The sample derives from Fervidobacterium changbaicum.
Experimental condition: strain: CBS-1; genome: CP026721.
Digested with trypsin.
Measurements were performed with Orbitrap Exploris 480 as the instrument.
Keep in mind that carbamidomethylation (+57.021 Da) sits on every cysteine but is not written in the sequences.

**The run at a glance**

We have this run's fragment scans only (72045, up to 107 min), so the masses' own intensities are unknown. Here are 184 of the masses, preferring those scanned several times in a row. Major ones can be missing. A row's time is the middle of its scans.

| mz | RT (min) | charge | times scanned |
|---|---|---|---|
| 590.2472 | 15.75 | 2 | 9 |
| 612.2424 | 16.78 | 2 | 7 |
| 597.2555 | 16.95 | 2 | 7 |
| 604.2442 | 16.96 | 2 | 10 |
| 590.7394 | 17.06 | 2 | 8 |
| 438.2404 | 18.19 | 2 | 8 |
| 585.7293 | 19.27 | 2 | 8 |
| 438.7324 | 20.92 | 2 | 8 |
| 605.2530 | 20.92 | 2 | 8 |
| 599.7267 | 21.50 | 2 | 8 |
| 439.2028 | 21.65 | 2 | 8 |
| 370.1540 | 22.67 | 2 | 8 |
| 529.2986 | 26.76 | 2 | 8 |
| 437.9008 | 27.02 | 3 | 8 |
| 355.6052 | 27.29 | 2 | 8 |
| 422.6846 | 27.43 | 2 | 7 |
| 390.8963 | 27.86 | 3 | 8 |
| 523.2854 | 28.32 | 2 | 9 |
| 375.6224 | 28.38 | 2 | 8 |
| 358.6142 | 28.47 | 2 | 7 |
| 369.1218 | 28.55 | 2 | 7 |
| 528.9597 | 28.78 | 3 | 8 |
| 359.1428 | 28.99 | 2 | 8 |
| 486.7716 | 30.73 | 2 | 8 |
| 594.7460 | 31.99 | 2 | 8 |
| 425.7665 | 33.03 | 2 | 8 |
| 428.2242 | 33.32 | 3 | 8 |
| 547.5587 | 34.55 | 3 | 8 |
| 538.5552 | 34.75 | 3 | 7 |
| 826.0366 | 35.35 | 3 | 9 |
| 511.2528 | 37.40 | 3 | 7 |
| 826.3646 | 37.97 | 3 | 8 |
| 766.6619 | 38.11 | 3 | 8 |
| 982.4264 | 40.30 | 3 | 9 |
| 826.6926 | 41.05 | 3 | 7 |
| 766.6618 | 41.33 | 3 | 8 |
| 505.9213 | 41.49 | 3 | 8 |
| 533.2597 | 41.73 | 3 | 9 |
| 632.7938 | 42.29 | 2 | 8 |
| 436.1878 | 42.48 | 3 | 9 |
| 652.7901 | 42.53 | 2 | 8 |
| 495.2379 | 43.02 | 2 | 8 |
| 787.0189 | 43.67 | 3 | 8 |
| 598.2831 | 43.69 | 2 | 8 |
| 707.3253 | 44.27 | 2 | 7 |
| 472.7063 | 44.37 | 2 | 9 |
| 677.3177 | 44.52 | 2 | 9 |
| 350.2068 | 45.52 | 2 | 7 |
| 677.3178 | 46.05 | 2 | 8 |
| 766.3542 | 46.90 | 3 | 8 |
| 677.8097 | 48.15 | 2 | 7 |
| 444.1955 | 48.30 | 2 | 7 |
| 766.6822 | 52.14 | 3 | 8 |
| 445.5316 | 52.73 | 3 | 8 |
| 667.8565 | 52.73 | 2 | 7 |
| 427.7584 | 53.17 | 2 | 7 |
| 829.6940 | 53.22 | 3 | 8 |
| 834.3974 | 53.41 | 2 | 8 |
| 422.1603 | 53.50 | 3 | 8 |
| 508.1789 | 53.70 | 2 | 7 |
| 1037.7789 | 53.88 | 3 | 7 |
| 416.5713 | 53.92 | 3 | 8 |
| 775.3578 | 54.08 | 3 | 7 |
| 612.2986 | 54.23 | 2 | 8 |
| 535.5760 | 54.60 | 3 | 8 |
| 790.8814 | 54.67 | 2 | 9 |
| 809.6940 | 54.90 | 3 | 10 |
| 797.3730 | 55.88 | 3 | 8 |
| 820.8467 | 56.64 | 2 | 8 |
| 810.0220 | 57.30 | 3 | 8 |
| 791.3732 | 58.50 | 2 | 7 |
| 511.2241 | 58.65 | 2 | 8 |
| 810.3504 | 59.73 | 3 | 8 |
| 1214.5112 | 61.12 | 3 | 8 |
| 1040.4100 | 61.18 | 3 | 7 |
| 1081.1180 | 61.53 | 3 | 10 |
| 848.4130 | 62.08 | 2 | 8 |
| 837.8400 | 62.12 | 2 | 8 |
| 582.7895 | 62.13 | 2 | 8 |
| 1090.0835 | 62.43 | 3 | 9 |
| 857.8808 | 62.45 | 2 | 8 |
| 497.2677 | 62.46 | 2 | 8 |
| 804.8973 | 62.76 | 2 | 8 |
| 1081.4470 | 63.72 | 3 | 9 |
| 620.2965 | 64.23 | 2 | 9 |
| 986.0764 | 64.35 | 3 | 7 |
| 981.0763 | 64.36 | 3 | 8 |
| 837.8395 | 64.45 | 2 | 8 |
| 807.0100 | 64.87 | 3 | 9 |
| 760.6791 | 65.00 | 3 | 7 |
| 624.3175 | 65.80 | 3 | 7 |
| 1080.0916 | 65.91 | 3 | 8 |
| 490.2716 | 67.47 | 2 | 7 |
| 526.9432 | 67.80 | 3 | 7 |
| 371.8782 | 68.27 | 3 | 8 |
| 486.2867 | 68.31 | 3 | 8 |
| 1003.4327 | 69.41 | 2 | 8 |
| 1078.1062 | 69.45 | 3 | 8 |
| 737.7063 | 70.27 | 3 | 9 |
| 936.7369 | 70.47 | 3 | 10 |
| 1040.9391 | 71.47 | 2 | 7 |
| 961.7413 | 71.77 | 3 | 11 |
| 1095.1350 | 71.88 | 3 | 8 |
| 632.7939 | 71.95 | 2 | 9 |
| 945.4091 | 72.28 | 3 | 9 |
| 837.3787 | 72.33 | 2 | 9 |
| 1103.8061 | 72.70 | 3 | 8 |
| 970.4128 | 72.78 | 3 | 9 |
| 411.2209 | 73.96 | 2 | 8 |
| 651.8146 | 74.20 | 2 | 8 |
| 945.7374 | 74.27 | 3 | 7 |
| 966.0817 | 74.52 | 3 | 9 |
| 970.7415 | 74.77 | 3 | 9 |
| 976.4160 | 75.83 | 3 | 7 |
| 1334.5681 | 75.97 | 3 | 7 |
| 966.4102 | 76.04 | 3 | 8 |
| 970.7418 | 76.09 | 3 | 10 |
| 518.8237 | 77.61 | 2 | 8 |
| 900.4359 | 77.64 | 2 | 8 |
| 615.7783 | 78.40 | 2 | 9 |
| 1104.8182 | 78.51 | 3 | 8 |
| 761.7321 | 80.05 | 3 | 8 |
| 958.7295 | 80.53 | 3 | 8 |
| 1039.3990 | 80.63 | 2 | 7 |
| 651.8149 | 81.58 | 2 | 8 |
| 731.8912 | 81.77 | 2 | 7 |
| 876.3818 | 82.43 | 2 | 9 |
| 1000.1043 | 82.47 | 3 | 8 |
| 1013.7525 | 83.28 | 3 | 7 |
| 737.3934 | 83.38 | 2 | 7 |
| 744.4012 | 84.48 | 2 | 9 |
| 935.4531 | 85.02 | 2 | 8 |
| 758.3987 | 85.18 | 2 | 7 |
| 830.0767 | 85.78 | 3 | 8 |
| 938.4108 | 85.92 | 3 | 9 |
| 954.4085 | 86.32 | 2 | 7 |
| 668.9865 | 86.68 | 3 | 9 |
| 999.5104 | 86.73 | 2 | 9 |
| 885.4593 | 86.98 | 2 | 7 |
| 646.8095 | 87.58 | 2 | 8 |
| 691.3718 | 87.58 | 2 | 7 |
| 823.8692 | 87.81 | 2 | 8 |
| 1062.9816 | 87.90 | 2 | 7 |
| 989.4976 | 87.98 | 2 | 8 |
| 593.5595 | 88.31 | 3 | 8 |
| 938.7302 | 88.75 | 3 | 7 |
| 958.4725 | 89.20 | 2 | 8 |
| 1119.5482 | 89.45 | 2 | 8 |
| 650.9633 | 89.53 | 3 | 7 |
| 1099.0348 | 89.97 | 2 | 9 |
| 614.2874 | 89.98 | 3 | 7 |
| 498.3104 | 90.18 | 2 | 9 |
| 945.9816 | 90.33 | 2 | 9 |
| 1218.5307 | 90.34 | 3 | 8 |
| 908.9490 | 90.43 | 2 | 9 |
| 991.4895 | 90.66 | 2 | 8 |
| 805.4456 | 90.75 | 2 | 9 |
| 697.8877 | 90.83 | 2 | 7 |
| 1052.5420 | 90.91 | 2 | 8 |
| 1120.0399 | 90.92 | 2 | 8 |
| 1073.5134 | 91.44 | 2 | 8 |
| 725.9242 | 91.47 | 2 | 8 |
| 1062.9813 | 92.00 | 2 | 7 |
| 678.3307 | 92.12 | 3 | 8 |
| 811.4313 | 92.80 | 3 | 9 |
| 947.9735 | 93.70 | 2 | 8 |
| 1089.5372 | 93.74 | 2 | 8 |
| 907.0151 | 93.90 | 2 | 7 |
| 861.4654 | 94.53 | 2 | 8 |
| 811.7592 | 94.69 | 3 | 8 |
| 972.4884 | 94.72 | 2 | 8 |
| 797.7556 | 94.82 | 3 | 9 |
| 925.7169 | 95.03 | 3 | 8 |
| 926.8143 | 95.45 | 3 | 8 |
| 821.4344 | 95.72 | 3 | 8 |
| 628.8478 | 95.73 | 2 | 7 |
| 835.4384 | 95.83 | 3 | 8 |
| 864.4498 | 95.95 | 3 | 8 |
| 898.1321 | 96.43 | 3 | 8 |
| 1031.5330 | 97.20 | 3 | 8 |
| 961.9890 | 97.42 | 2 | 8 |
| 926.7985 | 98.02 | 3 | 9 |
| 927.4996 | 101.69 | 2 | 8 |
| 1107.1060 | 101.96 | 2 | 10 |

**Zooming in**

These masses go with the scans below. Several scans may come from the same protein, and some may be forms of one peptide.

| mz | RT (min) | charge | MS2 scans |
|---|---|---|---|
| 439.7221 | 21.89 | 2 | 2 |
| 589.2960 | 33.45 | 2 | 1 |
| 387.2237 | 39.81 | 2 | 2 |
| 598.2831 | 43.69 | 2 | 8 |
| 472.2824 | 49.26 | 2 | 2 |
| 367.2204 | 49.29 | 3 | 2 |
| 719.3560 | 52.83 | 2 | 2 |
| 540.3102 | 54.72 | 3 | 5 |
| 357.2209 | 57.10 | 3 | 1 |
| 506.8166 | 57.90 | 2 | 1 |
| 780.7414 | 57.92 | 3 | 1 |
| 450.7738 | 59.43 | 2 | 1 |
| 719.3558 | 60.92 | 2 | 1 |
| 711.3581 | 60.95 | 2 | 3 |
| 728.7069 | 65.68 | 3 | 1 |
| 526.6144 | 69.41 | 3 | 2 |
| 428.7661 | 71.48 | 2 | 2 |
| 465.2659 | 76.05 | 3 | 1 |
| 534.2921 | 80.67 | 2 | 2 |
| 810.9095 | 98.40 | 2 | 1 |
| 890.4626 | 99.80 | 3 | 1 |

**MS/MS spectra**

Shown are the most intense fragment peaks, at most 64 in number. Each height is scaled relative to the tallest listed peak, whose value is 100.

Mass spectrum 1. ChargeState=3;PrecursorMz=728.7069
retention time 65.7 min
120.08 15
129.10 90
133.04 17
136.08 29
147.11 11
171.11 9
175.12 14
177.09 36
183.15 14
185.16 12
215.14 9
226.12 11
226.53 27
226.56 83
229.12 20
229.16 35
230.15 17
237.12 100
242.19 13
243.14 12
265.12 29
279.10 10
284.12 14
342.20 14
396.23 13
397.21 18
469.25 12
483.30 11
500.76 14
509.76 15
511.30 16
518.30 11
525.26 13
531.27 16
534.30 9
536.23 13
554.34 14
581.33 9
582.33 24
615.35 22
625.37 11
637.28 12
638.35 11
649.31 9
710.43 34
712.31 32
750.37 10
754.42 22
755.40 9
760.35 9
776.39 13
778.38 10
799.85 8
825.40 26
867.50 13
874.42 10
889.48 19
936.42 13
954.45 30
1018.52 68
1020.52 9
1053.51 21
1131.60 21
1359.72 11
Assigned peaks: 136.08 Y immonium | 177.09 y2 | 237.12 a2 | 265.12 b2 | 342.20 int(EIV) | 396.23 int(PQGI) | 500.76 b9-H2O^2 | 509.76 b9^2 | 525.26 int(PQGIE) | 534.30 int(EIKY) | 536.23 int(KYDE) | 638.35 int(PQGIEI) | 712.31 y6 | 776.39 b7 | 825.40 y7 | 889.48 b8 | 936.42 y8-H2O | 954.45 y8 | 1018.52 b9 | 1053.51 y9 | 1131.60 b10 | 1359.72 b12
Suggested sequence: TYTKPQGIEIVEIKYDETG (firm)
Protein: Probable glycine dehydrogenase (decarboxylating) subunit 1 (gcvPA, A0ABX5QQR5)

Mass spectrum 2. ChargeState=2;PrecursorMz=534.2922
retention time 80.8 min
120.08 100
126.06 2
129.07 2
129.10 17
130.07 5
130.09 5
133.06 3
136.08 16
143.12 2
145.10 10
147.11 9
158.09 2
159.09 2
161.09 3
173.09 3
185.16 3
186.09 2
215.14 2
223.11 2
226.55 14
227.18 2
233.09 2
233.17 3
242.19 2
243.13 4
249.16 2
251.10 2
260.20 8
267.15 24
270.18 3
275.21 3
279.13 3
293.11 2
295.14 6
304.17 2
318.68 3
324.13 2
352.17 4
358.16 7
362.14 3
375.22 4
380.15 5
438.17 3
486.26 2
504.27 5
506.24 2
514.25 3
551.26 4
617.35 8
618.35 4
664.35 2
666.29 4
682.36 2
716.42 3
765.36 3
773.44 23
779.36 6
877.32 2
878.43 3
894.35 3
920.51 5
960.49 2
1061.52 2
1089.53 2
Assigned peaks: 120.08 F immonium | 129.10 y1-H2O | 130.09 y1-NH3 | 147.11 y1 | 215.14 int(IE-CO) | 242.19 y2-H2O | 243.13 int(IE) | 260.20 y2 | 267.15 a2 | 270.18 int(GVI) | 295.14 b2 | 304.17 int(FGV) | 352.17 b3 | 358.16 int(IED) | 375.22 y3 | 486.26 y4-H2O | 504.27 y4 | 617.35 y5 | 716.42 y6 | 773.44 y7 | 920.51 y8
Suggested sequence: FFGVIEDLK (firm)
Protein: Probable glycine dehydrogenase (decarboxylating) subunit 1 (gcvPA, A0ABX5QQR5)

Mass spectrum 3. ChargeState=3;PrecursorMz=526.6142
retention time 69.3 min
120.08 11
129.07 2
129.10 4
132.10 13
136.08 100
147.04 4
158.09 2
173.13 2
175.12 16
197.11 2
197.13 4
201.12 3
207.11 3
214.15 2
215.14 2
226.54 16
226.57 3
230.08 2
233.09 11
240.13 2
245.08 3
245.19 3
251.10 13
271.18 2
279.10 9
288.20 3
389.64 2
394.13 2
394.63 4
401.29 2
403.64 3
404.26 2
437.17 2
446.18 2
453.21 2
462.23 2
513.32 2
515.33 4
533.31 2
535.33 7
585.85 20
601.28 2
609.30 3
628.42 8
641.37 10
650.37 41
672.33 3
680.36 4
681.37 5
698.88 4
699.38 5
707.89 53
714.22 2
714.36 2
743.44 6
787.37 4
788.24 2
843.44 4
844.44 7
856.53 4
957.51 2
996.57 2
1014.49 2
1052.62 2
Assigned peaks: 136.08 Y immonium | 158.09 y1-NH3 | 175.12 y1 | 245.08 int(DE) | 251.10 a2 | 271.18 y2-NH3 | 279.10 b2 | 288.20 y2 | 401.29 y3 | 515.33 y4 | 535.33 y9^2 | 585.85 y10^2 | 628.42 y5 | 641.37 y11-H2O^2 | 650.37 y11^2 | 698.88 y12-H2O^2 | 699.38 y12-NH3^2 | 707.89 y12^2 | 743.44 y6 | 856.53 y7 | 1052.62 y9-NH3
Suggested sequence: YDETGRIDLNILR (firm)
Protein: Probable glycine dehydrogenase (decarboxylating) subunit 1 (gcvPA, A0ABX5QQR5)

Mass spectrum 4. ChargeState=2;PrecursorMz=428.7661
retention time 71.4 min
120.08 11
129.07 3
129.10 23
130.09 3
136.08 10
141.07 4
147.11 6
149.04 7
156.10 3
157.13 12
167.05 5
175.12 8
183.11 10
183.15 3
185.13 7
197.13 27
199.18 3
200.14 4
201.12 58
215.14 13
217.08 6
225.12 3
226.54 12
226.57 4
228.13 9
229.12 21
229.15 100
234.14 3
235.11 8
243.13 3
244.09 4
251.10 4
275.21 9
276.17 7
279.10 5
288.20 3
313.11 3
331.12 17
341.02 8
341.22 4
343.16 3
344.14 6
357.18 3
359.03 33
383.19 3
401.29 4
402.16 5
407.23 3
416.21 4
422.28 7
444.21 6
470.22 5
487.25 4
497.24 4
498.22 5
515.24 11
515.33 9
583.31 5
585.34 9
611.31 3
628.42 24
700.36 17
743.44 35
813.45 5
Against scan 3, the neutral mass is about 721.30 Da lighter. Recurring here: that scan's y1, y2, y3, y4, y5 and y6.
Assigned peaks: 175.12 y1 | 201.12 a2 | 229.12 b2 | 288.20 y2 | 341.22 int(LNI) | 343.16 int(DLN) | 401.29 y3 | 515.33 y4 | 628.42 y5 | 743.44 y6
Suggested sequence: IDLNILR (firm)
Protein: Probable glycine dehydrogenase (decarboxylating) subunit 1 (gcvPA, A0ABX5QQR5)

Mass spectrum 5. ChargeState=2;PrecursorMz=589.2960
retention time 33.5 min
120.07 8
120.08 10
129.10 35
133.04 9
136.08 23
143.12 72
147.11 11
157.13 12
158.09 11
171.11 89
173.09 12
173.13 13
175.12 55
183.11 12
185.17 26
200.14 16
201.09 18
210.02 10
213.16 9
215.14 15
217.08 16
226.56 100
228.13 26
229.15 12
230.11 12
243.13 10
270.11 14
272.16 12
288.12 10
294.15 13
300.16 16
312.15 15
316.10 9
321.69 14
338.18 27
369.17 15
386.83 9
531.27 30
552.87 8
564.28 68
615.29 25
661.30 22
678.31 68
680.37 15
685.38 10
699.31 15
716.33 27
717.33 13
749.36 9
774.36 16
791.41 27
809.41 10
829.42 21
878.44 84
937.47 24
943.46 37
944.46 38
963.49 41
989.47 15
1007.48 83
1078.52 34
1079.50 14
Assigned peaks: 136.08 Y immonium | 143.12 a2 | 158.09 y1-NH3 | 171.11 b2 | 173.09 int(AE-CO) | 175.12 y1 | 200.14 int(IN-CO) | 201.09 int(AE) | 217.08 int(ES) | 228.13 int(IN) | 270.11 int(AES-H2O) | 272.16 a3 | 288.12 int(AES) | 300.16 b3 | 338.18 y2 | 369.17 b4-H2O | 564.28 y4 | 678.31 y5 | 791.41 y6 | 878.44 y7 | 989.47 y8-H2O | 1007.48 y8 | 1078.52 y9
Suggested sequence: VAESINPEYR (firm)
Protein: Probable glycine dehydrogenase (decarboxylating) subunit 1 (gcvPA, A0ABX5QQR5)

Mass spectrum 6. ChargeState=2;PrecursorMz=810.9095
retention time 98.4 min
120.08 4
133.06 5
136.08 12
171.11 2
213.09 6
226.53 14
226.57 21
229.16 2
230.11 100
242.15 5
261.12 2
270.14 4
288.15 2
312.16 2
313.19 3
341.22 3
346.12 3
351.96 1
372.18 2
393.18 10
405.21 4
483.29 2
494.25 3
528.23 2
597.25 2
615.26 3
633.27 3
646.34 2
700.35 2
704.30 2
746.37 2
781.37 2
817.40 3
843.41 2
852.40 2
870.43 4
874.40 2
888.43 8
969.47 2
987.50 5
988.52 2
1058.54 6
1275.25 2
Assigned peaks: 133.06 y1 | 136.08 Y immonium | 171.11 int(AV) | 213.09 y2-NH3 | 230.11 y2 | 242.15 int(AAV) | 261.12 int(YP) | 270.14 b3-H2O | 288.15 b3 | 313.19 int(AAVA) | 341.22 int(AVAV) | 346.12 int(SEE) | 372.18 int(EEI) | 393.18 y3 | 405.21 int(AVAY) | 615.26 b6-H2O | 817.40 b8 | 870.43 b9-H2O | 888.43 b9 | 987.50 b10 | 1058.54 b11
Suggested sequence: SSLSEEIAAVAVAYPN (firm)
Protein: Probable glycine dehydrogenase (decarboxylating) subunit 1 (gcvPA, A0ABX5QQR5)

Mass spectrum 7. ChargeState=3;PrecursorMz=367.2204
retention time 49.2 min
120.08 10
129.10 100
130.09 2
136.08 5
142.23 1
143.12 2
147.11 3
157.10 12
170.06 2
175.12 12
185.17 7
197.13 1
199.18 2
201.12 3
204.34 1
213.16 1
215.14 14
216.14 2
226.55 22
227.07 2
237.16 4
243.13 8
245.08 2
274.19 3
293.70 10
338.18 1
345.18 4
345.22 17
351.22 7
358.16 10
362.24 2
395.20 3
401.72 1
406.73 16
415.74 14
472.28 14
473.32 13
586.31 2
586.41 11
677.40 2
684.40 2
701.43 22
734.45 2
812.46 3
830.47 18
Assigned peaks: 129.10 a2 | 157.10 b2 | 175.12 y1 | 185.17 int(VI-CO) | 213.16 int(VI) | 215.14 int(IE-CO) | 227.07 int(ED-H2O) | 237.16 y4^2 | 243.13 int(IE) | 245.08 int(ED) | 274.19 y2 | 293.70 y5^2 | 345.22 y3 | 351.22 y6^2 | 358.16 int(IED) | 406.73 y7-H2O^2 | 415.74 y7^2 | 472.28 y8^2 | 473.32 y4 | 586.41 y5 | 684.40 y6-NH3 | 701.43 y6 | 812.46 y7-H2O | 830.47 y7
Suggested sequence: GVIEDLKAVR (firm)
Protein: Probable glycine dehydrogenase (decarboxylating) subunit 1 (gcvPA, A0ABX5QQR5)

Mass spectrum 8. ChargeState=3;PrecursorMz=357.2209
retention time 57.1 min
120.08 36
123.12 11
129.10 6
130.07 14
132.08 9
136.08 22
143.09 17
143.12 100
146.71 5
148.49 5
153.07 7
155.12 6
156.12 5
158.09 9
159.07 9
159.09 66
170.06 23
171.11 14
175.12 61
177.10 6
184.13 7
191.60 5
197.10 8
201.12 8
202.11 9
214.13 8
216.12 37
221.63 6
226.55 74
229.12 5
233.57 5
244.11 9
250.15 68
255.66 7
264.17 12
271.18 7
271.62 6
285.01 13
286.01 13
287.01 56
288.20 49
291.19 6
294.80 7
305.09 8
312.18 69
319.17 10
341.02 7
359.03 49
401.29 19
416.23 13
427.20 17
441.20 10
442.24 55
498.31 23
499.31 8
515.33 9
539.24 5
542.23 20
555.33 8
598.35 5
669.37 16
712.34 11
Relative to scan 4, the neutral mass is about 213.12 Da heavier. Recurring here: that scan's y1, y2, y3 and y4. Shifted by that mass: scan 4's b2 to 442.24 (b4 here).
Assigned peaks: 158.09 y1-NH3 | 175.12 y1 | 197.10 b2-NH3 | 214.13 b2 | 221.63 b4^2 | 271.18 y2-NH3 | 288.20 y2 | 401.29 y3 | 442.24 b4 | 515.33 y4 | 555.33 b5 | 669.37 b6
Suggested sequence: GRIDLNILR (firm)
Protein: Probable glycine dehydrogenase (decarboxylating) subunit 1 (gcvPA, A0ABX5QQR5)

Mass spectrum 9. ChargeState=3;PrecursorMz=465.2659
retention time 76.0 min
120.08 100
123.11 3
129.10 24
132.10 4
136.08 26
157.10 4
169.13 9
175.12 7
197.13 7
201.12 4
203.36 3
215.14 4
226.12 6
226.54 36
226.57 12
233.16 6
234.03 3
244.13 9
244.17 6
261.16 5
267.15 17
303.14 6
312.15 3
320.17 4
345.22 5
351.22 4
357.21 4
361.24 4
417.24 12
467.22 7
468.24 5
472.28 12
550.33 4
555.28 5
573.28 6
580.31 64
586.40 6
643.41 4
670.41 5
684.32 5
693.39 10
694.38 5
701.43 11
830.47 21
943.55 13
Compared with scan 7, the neutral mass is about 294.14 Da heavier. Recurring here: that scan's y1, y3, y5, y6, y6^2, y7 and y8^2.
Assigned peaks: 120.08 F immonium | 175.12 y1 | 267.15 a2 | 345.22 y3 | 351.22 y6^2 | 357.21 int(DLK) | 472.28 y8^2 | 550.33 y10^2 | 586.40 y5 | 701.43 y6 | 830.47 y7 | 943.55 y8
Suggested sequence: FFGVIEDLKAVR (firm)
Protein: Probable glycine dehydrogenase (decarboxylating) subunit 1 (gcvPA, A0ABX5QQR5)

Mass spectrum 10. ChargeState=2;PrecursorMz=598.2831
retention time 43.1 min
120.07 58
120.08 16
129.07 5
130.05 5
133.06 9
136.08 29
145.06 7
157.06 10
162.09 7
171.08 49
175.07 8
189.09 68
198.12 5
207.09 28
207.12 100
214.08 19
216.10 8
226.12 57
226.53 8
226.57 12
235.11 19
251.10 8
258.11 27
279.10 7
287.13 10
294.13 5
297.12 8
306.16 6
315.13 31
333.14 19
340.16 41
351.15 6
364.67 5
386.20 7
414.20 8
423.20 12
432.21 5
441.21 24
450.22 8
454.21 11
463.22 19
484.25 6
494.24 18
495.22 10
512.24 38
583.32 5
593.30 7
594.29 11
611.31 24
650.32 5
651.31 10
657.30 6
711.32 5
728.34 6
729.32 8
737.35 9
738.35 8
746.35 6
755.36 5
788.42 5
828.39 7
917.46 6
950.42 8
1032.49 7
Assigned peaks: 133.06 y1 | 136.08 Y immonium | 251.10 a2 | 279.10 b2 | 386.20 y7-NH3^2 | 788.42 y7 | 917.46 y8 | 950.42 b8 | 1032.49 y9
Suggested sequence: YDETGRIDLN (tentative)
Protein: Probable glycine dehydrogenase (decarboxylating) subunit 1 (gcvPA, A0ABX5QQR5), if the peptide is right

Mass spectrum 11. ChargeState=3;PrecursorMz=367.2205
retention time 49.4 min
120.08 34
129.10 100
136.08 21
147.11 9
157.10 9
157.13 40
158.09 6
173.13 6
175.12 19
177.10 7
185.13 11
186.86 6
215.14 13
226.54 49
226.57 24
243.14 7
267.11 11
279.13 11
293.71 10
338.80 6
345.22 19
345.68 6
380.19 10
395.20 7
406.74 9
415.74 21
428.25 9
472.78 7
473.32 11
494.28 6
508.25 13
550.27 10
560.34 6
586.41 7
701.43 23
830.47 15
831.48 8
The same precursor as scan 7 and at about the same time. Shared peaks include that scan's y1, y3, y4, y5, y5^2, y6, y7 and y7^2.
Assigned peaks: 129.10 a2 | 157.10 b2 | 158.09 y1-NH3 | 175.12 y1 | 215.14 int(IE-CO) | 243.14 int(IE) | 293.71 y5^2 | 345.22 y3 | 406.74 y7-H2O^2 | 415.74 y7^2 | 473.32 y4 | 586.41 y5 | 701.43 y6 | 830.47 y7
Suggested sequence: GVIEDLKAVR (firm)
Protein: Probable glycine dehydrogenase (decarboxylating) subunit 1 (gcvPA, A0ABX5QQR5)

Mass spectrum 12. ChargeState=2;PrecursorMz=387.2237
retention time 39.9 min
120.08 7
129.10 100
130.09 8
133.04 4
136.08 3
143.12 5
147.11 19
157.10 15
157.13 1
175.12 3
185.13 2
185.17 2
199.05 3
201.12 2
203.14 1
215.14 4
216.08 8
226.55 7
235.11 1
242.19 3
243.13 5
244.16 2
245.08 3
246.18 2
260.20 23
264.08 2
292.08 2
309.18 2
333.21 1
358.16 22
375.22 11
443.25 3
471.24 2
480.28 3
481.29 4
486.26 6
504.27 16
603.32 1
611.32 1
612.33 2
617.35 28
Relative to scan 2, this peptide measures about 294.14 Da lighter. Recurring here: scan 2's y1, y2, y3, y4 and y5.
Assigned peaks: 129.10 a2 | 130.09 y1-NH3 | 147.11 y1 | 157.10 b2 | 215.14 int(IE-CO) | 242.19 a3 | 243.13 int(IE) | 245.08 int(ED) | 260.20 y2 | 309.18 y5^2 | 358.16 int(IED) | 375.22 y3 | 471.24 int(IEDL) | 486.26 y4-H2O | 504.27 y4 | 617.35 y5
Suggested sequence: GVIEDLK (firm)
Protein: Probable glycine dehydrogenase (decarboxylating) subunit 1 (gcvPA, A0ABX5QQR5)

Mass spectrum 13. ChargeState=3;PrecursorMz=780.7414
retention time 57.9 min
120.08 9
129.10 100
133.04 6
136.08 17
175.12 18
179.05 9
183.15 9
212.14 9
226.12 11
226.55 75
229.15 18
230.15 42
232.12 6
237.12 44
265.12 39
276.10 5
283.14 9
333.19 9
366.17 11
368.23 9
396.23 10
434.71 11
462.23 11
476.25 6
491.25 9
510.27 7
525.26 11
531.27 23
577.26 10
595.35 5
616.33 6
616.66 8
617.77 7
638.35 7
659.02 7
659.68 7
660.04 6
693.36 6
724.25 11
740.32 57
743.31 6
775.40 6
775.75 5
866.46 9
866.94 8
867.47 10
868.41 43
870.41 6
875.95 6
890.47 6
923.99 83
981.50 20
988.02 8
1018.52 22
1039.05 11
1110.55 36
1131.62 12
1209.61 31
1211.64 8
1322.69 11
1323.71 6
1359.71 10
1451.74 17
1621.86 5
Against scan 1, the neutral mass is about 156.10 Da heavier. The peaks in common include scan 1's b2, b9, b10 and b12. Shifted by that mass: that scan's y2 to 333.19 (y3 here), y6 to 868.41 (y7 here), y7 to 981.50 (y8 here), y8 to 1110.55 (y9 here), y9 to 1209.61 (y10 here).
Assigned peaks: 136.08 Y immonium | 175.12 y1 | 212.14 int(TK-H2O) | 226.12 int(PQ) | 230.15 int(TK) | 237.12 a2 | 265.12 b2 | 283.14 int(PQG) | 333.19 y3 | 366.17 b3 | 396.23 int(PQGI) | 434.71 y7^2 | 462.23 y4 | 476.25 b4-H2O | 491.25 y8^2 | 525.26 int(PQGIE) | 577.26 y5 | 638.35 int(PQGIEI) | 659.02 y17^3 | 740.32 y6 | 866.46 y15-H2O^2 | 866.94 y15-NH3^2 | 868.41 y7 | 923.99 y16^2 | 981.50 y8 | 988.02 y17^2 | 1018.52 b9 | 1110.55 y9 | 1131.62 b10 | 1209.61 y10 | 1322.69 y11 | 1359.71 b12 | 1451.74 y12 | 1621.86 y14
Suggested sequence: TYTKPQGIEIVEIKYDETGR (firm)
Protein: Probable glycine dehydrogenase (decarboxylating) subunit 1 (gcvPA, A0ABX5QQR5)

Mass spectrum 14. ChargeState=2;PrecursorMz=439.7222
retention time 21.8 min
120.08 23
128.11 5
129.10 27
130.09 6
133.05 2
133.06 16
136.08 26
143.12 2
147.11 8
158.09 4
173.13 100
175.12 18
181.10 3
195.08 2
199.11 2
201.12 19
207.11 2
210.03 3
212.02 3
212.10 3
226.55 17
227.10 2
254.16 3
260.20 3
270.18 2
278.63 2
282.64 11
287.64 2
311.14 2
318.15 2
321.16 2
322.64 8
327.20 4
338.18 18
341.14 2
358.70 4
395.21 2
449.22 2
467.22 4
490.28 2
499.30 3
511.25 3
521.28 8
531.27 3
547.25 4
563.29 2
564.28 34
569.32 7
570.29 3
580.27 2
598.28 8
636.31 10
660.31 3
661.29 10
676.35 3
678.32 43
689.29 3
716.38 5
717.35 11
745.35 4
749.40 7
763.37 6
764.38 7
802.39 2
Against scan 5, this peptide measures about 299.15 Da lighter. Recurring here: that scan's y1, y2, y4 and y5.
Assigned peaks: 136.08 Y immonium | 158.09 y1-NH3 | 173.13 a2 | 175.12 y1 | 199.11 int(PE-CO) | 201.12 b2 | 212.10 int(NP) | 227.10 int(PE) | 282.64 y4^2 | 321.16 y2-NH3 | 338.18 y2 | 341.14 int(NPE) | 449.22 y3-H2O | 467.22 y3 | 547.25 y4-NH3 | 564.28 y4 | 660.31 y5-H2O | 661.29 y5-NH3 | 678.32 y5
Suggested sequence: SINPEYR (firm)
Protein: Probable glycine dehydrogenase (decarboxylating) subunit 1 (gcvPA, A0ABX5QQR5)

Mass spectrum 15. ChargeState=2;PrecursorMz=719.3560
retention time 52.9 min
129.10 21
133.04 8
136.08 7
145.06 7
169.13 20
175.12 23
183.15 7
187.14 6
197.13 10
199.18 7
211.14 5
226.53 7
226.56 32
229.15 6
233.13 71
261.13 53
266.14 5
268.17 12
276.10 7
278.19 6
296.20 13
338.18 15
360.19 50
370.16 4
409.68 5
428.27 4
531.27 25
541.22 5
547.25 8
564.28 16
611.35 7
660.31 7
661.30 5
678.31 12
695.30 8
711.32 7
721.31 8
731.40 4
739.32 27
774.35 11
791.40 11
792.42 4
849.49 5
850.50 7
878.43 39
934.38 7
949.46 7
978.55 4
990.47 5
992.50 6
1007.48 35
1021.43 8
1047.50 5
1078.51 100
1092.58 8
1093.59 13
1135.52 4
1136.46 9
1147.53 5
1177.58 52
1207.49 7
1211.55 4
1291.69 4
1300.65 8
Compared with scan 5, this peptide measures about 260.12 Da heavier. Shared peaks include that scan's y1, y2, y4, y6, y7, y8 and y9.
Assigned peaks: 136.08 Y immonium | 175.12 y1 | 197.13 b2-CH4SO | 233.13 a2 | 261.13 b2 | 296.20 b3-CH4SO | 338.18 y2 | 360.19 b3 | 547.25 y4-NH3 | 564.28 y4 | 660.31 y5-H2O | 791.40 y6 | 878.43 y7 | 1007.48 y8 | 1078.51 y9 | 1177.58 y10
Suggested sequence: M[Oxidation]LVAESINPEYR (firm)
Protein: Probable glycine dehydrogenase (decarboxylating) subunit 1 (gcvPA, A0ABX5QQR5)

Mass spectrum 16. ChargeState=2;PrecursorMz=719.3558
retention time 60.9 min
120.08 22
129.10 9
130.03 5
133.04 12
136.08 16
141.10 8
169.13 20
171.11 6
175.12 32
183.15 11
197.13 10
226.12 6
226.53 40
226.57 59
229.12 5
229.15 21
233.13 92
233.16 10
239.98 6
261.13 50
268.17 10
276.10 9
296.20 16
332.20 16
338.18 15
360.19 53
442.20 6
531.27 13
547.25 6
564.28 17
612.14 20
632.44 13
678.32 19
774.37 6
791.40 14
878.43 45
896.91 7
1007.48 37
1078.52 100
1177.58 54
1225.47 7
Same precursor as scan 15, but 8 min later. Shared peaks include that scan's y1, y2, y4, y6, y7, y8, y9 and y10.
Assigned peaks: 136.08 Y immonium | 171.11 int(VA) | 175.12 y1 | 197.13 b2-CH4SO | 233.13 a2 | 261.13 b2 | 296.20 b3-CH4SO | 332.20 a3 | 338.18 y2 | 360.19 b3 | 547.25 y4-NH3 | 564.28 y4 | 678.32 y5 | 791.40 y6 | 878.43 y7 | 1007.48 y8 | 1078.52 y9 | 1177.58 y10
Suggested sequence: M[Oxidation]LVAESINPEYR (firm)
Protein: Probable glycine dehydrogenase (decarboxylating) subunit 1 (gcvPA, A0ABX5QQR5)

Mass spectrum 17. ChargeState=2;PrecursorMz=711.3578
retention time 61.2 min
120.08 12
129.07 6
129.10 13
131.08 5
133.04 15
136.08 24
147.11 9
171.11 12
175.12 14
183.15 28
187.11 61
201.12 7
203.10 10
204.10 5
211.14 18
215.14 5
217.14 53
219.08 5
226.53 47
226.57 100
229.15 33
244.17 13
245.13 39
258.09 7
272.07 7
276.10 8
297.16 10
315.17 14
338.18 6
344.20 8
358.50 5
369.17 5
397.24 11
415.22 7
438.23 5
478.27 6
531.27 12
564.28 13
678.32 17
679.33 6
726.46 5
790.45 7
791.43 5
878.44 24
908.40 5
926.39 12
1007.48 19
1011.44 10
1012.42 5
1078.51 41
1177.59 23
Against scan 16, this peptide measures about 16.00 Da lighter. Shared peaks include that scan's y1, y2, y4, y5, y7, y8, y9 and y10. Shifted by that mass: scan 16's b2 to 245.13, b3 to 344.20.
Assigned peaks: 136.08 Y immonium | 175.12 y1 | 217.14 a2 | 245.13 b2 | 297.16 int(SIN-H2O) | 315.17 int(SIN) | 338.18 y2 | 344.20 b3 | 564.28 y4 | 678.32 y5 | 878.44 y7 | 1007.48 y8 | 1078.51 y9 | 1177.59 y10
Suggested sequence: MLVAESINPEYR (firm)
Protein: Probable glycine dehydrogenase (decarboxylating) subunit 1 (gcvPA, A0ABX5QQR5)

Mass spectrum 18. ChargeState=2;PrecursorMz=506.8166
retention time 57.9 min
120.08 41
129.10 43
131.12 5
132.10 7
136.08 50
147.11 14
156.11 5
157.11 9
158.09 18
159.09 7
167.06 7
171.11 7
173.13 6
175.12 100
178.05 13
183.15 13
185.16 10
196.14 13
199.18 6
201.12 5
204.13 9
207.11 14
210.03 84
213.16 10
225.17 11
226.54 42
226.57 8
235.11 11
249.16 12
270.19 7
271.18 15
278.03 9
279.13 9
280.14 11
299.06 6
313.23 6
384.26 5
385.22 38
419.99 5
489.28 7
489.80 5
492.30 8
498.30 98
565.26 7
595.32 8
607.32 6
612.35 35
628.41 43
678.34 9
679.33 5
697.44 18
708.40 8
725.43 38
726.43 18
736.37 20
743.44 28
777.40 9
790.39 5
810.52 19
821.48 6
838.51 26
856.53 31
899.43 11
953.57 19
Compared with scan 8, this peptide measures about 57.02 Da lighter. Recurring here: scan 8's y1. Shifted by that mass: that scan's b4 to 385.22 (b3 here), b5 to 498.30 (b4 here), b6 to 612.35 (b5 here).
Assigned peaks: 157.11 y1-H2O | 158.09 y1-NH3 | 175.12 y1 | 270.19 b2 | 271.18 y2-NH3 | 384.26 y3-NH3 | 385.22 b3 | 498.30 b4 | 595.32 b5-NH3 | 612.35 b5 | 628.41 y5 | 708.40 b6-NH3 | 725.43 b6 | 743.44 y6 | 810.52 a7 | 821.48 b7-NH3 | 838.51 b7 | 856.53 y7
Suggested sequence: RIDLNILR (firm)
Protein: Probable glycine dehydrogenase (decarboxylating) subunit 1 (gcvPA, A0ABX5QQR5)

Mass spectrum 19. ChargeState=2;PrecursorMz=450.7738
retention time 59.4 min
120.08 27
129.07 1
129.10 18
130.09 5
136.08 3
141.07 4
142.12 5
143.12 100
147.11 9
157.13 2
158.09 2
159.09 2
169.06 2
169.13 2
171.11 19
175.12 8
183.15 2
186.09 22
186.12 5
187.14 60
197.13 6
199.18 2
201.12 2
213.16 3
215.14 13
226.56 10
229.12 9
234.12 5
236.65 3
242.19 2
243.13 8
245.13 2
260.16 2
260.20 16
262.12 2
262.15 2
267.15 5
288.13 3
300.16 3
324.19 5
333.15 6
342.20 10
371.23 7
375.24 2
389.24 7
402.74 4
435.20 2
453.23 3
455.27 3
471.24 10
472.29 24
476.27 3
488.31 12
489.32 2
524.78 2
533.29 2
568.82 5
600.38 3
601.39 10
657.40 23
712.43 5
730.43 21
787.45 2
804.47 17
Assigned peaks: 129.10 y1-H2O | 130.09 y1-NH3 | 143.12 a2 | 147.11 y1 | 171.11 b2 | 242.19 y2-H2O | 260.20 y2 | 300.16 b3 | 324.19 int(EIV-H2O) | 342.20 int(EIV) | 371.23 y3-H2O | 389.24 y3 | 471.24 int(EIVE) | 488.31 y4 | 601.39 y5 | 712.43 y6-H2O | 730.43 y6
Suggested sequence: GIEIVEIK (firm)
Protein: Probable glycine dehydrogenase (decarboxylating) subunit 1 (gcvPA, A0ABX5QQR5)

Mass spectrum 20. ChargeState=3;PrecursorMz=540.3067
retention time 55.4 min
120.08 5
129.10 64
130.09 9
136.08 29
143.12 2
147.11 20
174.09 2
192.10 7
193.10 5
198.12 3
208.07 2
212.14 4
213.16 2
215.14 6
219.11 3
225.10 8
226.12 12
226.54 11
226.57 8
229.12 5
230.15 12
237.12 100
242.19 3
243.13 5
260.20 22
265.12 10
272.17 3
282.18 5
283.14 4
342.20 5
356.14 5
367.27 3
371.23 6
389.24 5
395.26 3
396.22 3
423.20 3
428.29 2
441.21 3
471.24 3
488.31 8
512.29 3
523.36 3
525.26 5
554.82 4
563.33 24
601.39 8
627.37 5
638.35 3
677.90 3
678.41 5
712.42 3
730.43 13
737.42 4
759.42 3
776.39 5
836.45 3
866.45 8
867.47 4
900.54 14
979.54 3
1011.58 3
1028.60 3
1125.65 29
Against scan 1, this peptide measures about 565.20 Da lighter. The peaks in common include scan 1's b2 and b7. Moved by the same mass: that scan's y6 to 147.11 (y1 here), y7 to 260.20 (y2 here), y8 to 389.24 (y3 here), y9 to 488.31 (y4 here).
Assigned peaks: 129.10 y1-H2O | 130.09 y1-NH3 | 136.08 Y immonium | 147.11 y1 | 198.12 int(PQ-CO) | 212.14 int(TK-H2O) | 213.16 int(IV) | 215.14 int(IE-CO) | 226.12 int(PQ) | 229.12 int(VE) | 230.15 int(TK) | 237.12 a2 | 242.19 y2-H2O | 243.13 int(IE) | 260.20 y2 | 265.12 b2 | 283.14 int(PQG) | 342.20 int(EIV) | 371.23 y3-H2O | 389.24 y3 | 396.22 int(PQGI) | 471.24 int(EIVE) | 488.31 y4 | 525.26 int(PQGIE) | 554.82 y10-NH3^2 | 563.33 y10^2 | 601.39 y5 | 627.37 y11^2 | 638.35 int(PQGIEI) | 677.90 y12^2 | 678.41 y12^2 13C | 712.42 y6-H2O | 730.43 y6 | 776.39 b7 | 900.54 y8 | 1011.58 y9-NH3 | 1028.60 y9 | 1125.65 y10
Suggested sequence: TYTKPQGIEIVEIK (firm)
Protein: Probable glycine dehydrogenase (decarboxylating) subunit 1 (gcvPA, A0ABX5QQR5)

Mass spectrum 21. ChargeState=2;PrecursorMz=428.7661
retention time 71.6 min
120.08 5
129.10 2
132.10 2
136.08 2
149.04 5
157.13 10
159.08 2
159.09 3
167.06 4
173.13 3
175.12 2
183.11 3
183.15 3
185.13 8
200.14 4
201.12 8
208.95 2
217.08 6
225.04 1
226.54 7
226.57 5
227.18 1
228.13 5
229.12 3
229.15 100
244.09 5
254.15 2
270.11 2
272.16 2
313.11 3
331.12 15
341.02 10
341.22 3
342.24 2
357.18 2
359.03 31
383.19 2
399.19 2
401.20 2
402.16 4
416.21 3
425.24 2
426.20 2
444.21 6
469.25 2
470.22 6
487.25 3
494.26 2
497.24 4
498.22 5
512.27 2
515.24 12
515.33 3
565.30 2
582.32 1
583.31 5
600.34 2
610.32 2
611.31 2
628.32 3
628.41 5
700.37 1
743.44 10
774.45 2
Same precursor as scan 4 and at about the same time. Shared peaks include scan 4's y1, y4, y5 and y6.
Assigned peaks: 175.12 y1 | 201.12 a2 | 515.33 y4 | 628.41 y5 | 743.44 y6
Suggested sequence: IDLNILR (good)
Protein: Probable glycine dehydrogenase (decarboxylating) subunit 1 (gcvPA, A0ABX5QQR5)

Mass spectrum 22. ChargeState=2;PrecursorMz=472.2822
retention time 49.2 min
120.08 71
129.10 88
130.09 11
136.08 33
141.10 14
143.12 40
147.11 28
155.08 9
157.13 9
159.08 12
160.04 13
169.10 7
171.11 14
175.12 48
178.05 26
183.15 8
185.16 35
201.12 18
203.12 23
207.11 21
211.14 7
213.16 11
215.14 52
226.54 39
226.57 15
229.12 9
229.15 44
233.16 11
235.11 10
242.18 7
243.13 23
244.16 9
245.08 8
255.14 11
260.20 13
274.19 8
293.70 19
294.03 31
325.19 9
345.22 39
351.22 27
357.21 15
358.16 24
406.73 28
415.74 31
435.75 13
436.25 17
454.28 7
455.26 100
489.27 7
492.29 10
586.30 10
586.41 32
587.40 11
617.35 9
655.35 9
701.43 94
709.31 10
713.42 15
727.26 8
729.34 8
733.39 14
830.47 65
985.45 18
Compared with scan 7, this peptide measures about 156.09 Da lighter. The peaks in common include that scan's y2, y3, y5, y5^2, y6, y6^2, y7 and y7^2.
Assigned peaks: 175.12 y1 | 215.14 a2 | 243.13 b2 | 274.19 y2 | 293.70 y5^2 | 345.22 y3 | 351.22 y6^2 | 357.21 int(DLK) | 358.16 b3 | 406.73 y7-H2O^2 | 415.74 y7^2 | 586.41 y5 | 701.43 y6 | 830.47 y7
Suggested sequence: IEDLKAVR (firm)
Protein: Probable glycine dehydrogenase (decarboxylating) subunit 1 (gcvPA, A0ABX5QQR5)

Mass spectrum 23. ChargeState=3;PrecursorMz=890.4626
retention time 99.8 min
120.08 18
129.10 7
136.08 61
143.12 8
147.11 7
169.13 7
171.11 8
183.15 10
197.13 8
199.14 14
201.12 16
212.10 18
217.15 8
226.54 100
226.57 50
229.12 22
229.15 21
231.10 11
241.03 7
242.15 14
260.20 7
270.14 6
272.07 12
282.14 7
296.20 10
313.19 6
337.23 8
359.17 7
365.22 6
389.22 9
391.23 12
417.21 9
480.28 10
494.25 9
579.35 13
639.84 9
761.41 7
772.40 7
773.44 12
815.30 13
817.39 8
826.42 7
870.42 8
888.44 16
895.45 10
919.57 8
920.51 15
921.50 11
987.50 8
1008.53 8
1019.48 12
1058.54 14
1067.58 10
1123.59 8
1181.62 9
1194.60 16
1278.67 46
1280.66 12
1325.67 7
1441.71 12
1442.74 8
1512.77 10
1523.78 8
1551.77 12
Against scan 6, the neutral mass is about 1048.56 Da heavier. The peaks in common include that scan's b8, b9, b10 and b11. Shifted by that mass: scan 6's y1 to 1181.62 (y10 here), y2 to 1278.67 (y11 here), y3 to 1441.71 (y12 here).
Assigned peaks: 120.08 F immonium | 129.10 y1-H2O | 136.08 Y immonium | 147.11 y1 | 242.15 int(AAV) | 260.20 y2 | 270.14 b3-H2O | 313.19 int(AAVA) | 359.17 int(PNF) | 639.84 y11^2 | 773.44 y7 | 817.39 b8 | 870.42 b9-H2O | 888.44 b9 | 920.51 y8 | 987.50 b10 | 1058.54 b11 | 1067.58 y9 | 1181.62 y10 | 1278.67 y11 | 1441.71 y12 | 1512.77 y13
Suggested sequence: SSLSEEIAAVAVAYPNFFGVIEDLK (firm)
Protein: Probable glycine dehydrogenase (decarboxylating) subunit 1 (gcvPA, A0ABX5QQR5)

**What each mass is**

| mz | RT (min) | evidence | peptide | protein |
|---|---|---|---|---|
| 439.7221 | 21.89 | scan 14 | SINPEYR | gcvPA |
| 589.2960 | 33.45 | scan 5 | VAESINPEYR | gcvPA |
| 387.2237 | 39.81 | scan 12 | GVIEDLK | gcvPA |
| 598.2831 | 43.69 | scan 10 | YDETGRIDLN (uncertain) | gcvPA, if the peptide is right |
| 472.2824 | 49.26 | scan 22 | IEDLKAVR | gcvPA |
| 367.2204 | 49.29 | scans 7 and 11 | GVIEDLKAVR | gcvPA |
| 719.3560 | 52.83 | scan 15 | M[Oxidation]LVAESINPEYR | gcvPA |
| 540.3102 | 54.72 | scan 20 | TYTKPQGIEIVEIK | gcvPA |
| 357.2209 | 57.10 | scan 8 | GRIDLNILR | gcvPA |
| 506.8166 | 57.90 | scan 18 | RIDLNILR | gcvPA |
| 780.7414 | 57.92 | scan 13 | TYTKPQGIEIVEIKYDETGR | gcvPA |
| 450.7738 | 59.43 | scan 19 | GIEIVEIK | gcvPA |
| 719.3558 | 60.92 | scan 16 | M[Oxidation]LVAESINPEYR | gcvPA |
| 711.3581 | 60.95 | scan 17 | MLVAESINPEYR | gcvPA |
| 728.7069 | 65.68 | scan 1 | TYTKPQGIEIVEIKYDETG | gcvPA |
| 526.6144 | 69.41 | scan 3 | YDETGRIDLNILR | gcvPA |
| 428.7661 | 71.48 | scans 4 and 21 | IDLNILR | gcvPA |
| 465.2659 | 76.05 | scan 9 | FFGVIEDLKAVR | gcvPA |
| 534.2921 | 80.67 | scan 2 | FFGVIEDLK | gcvPA |
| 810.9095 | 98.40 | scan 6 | SSLSEEIAAVAVAYPN | gcvPA |
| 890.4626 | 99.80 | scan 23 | SSLSEEIAAVAVAYPNFFGVIEDLK | gcvPA |

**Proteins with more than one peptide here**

- Scans 1, 2, 3, 4, 5, 6, 7, 8, 9, 11, 12, 13, 14, 15, 16, 17, 18, 19, 20, 21, 22 and 23: 18 peptides of Probable glycine dehydrogenase (decarboxylating) subunit 1 (gcvPA, A0ABX5QQR5). These scans cover residues 154-165 and 170-224 of its 441 residues. Scan 10 may belong here too.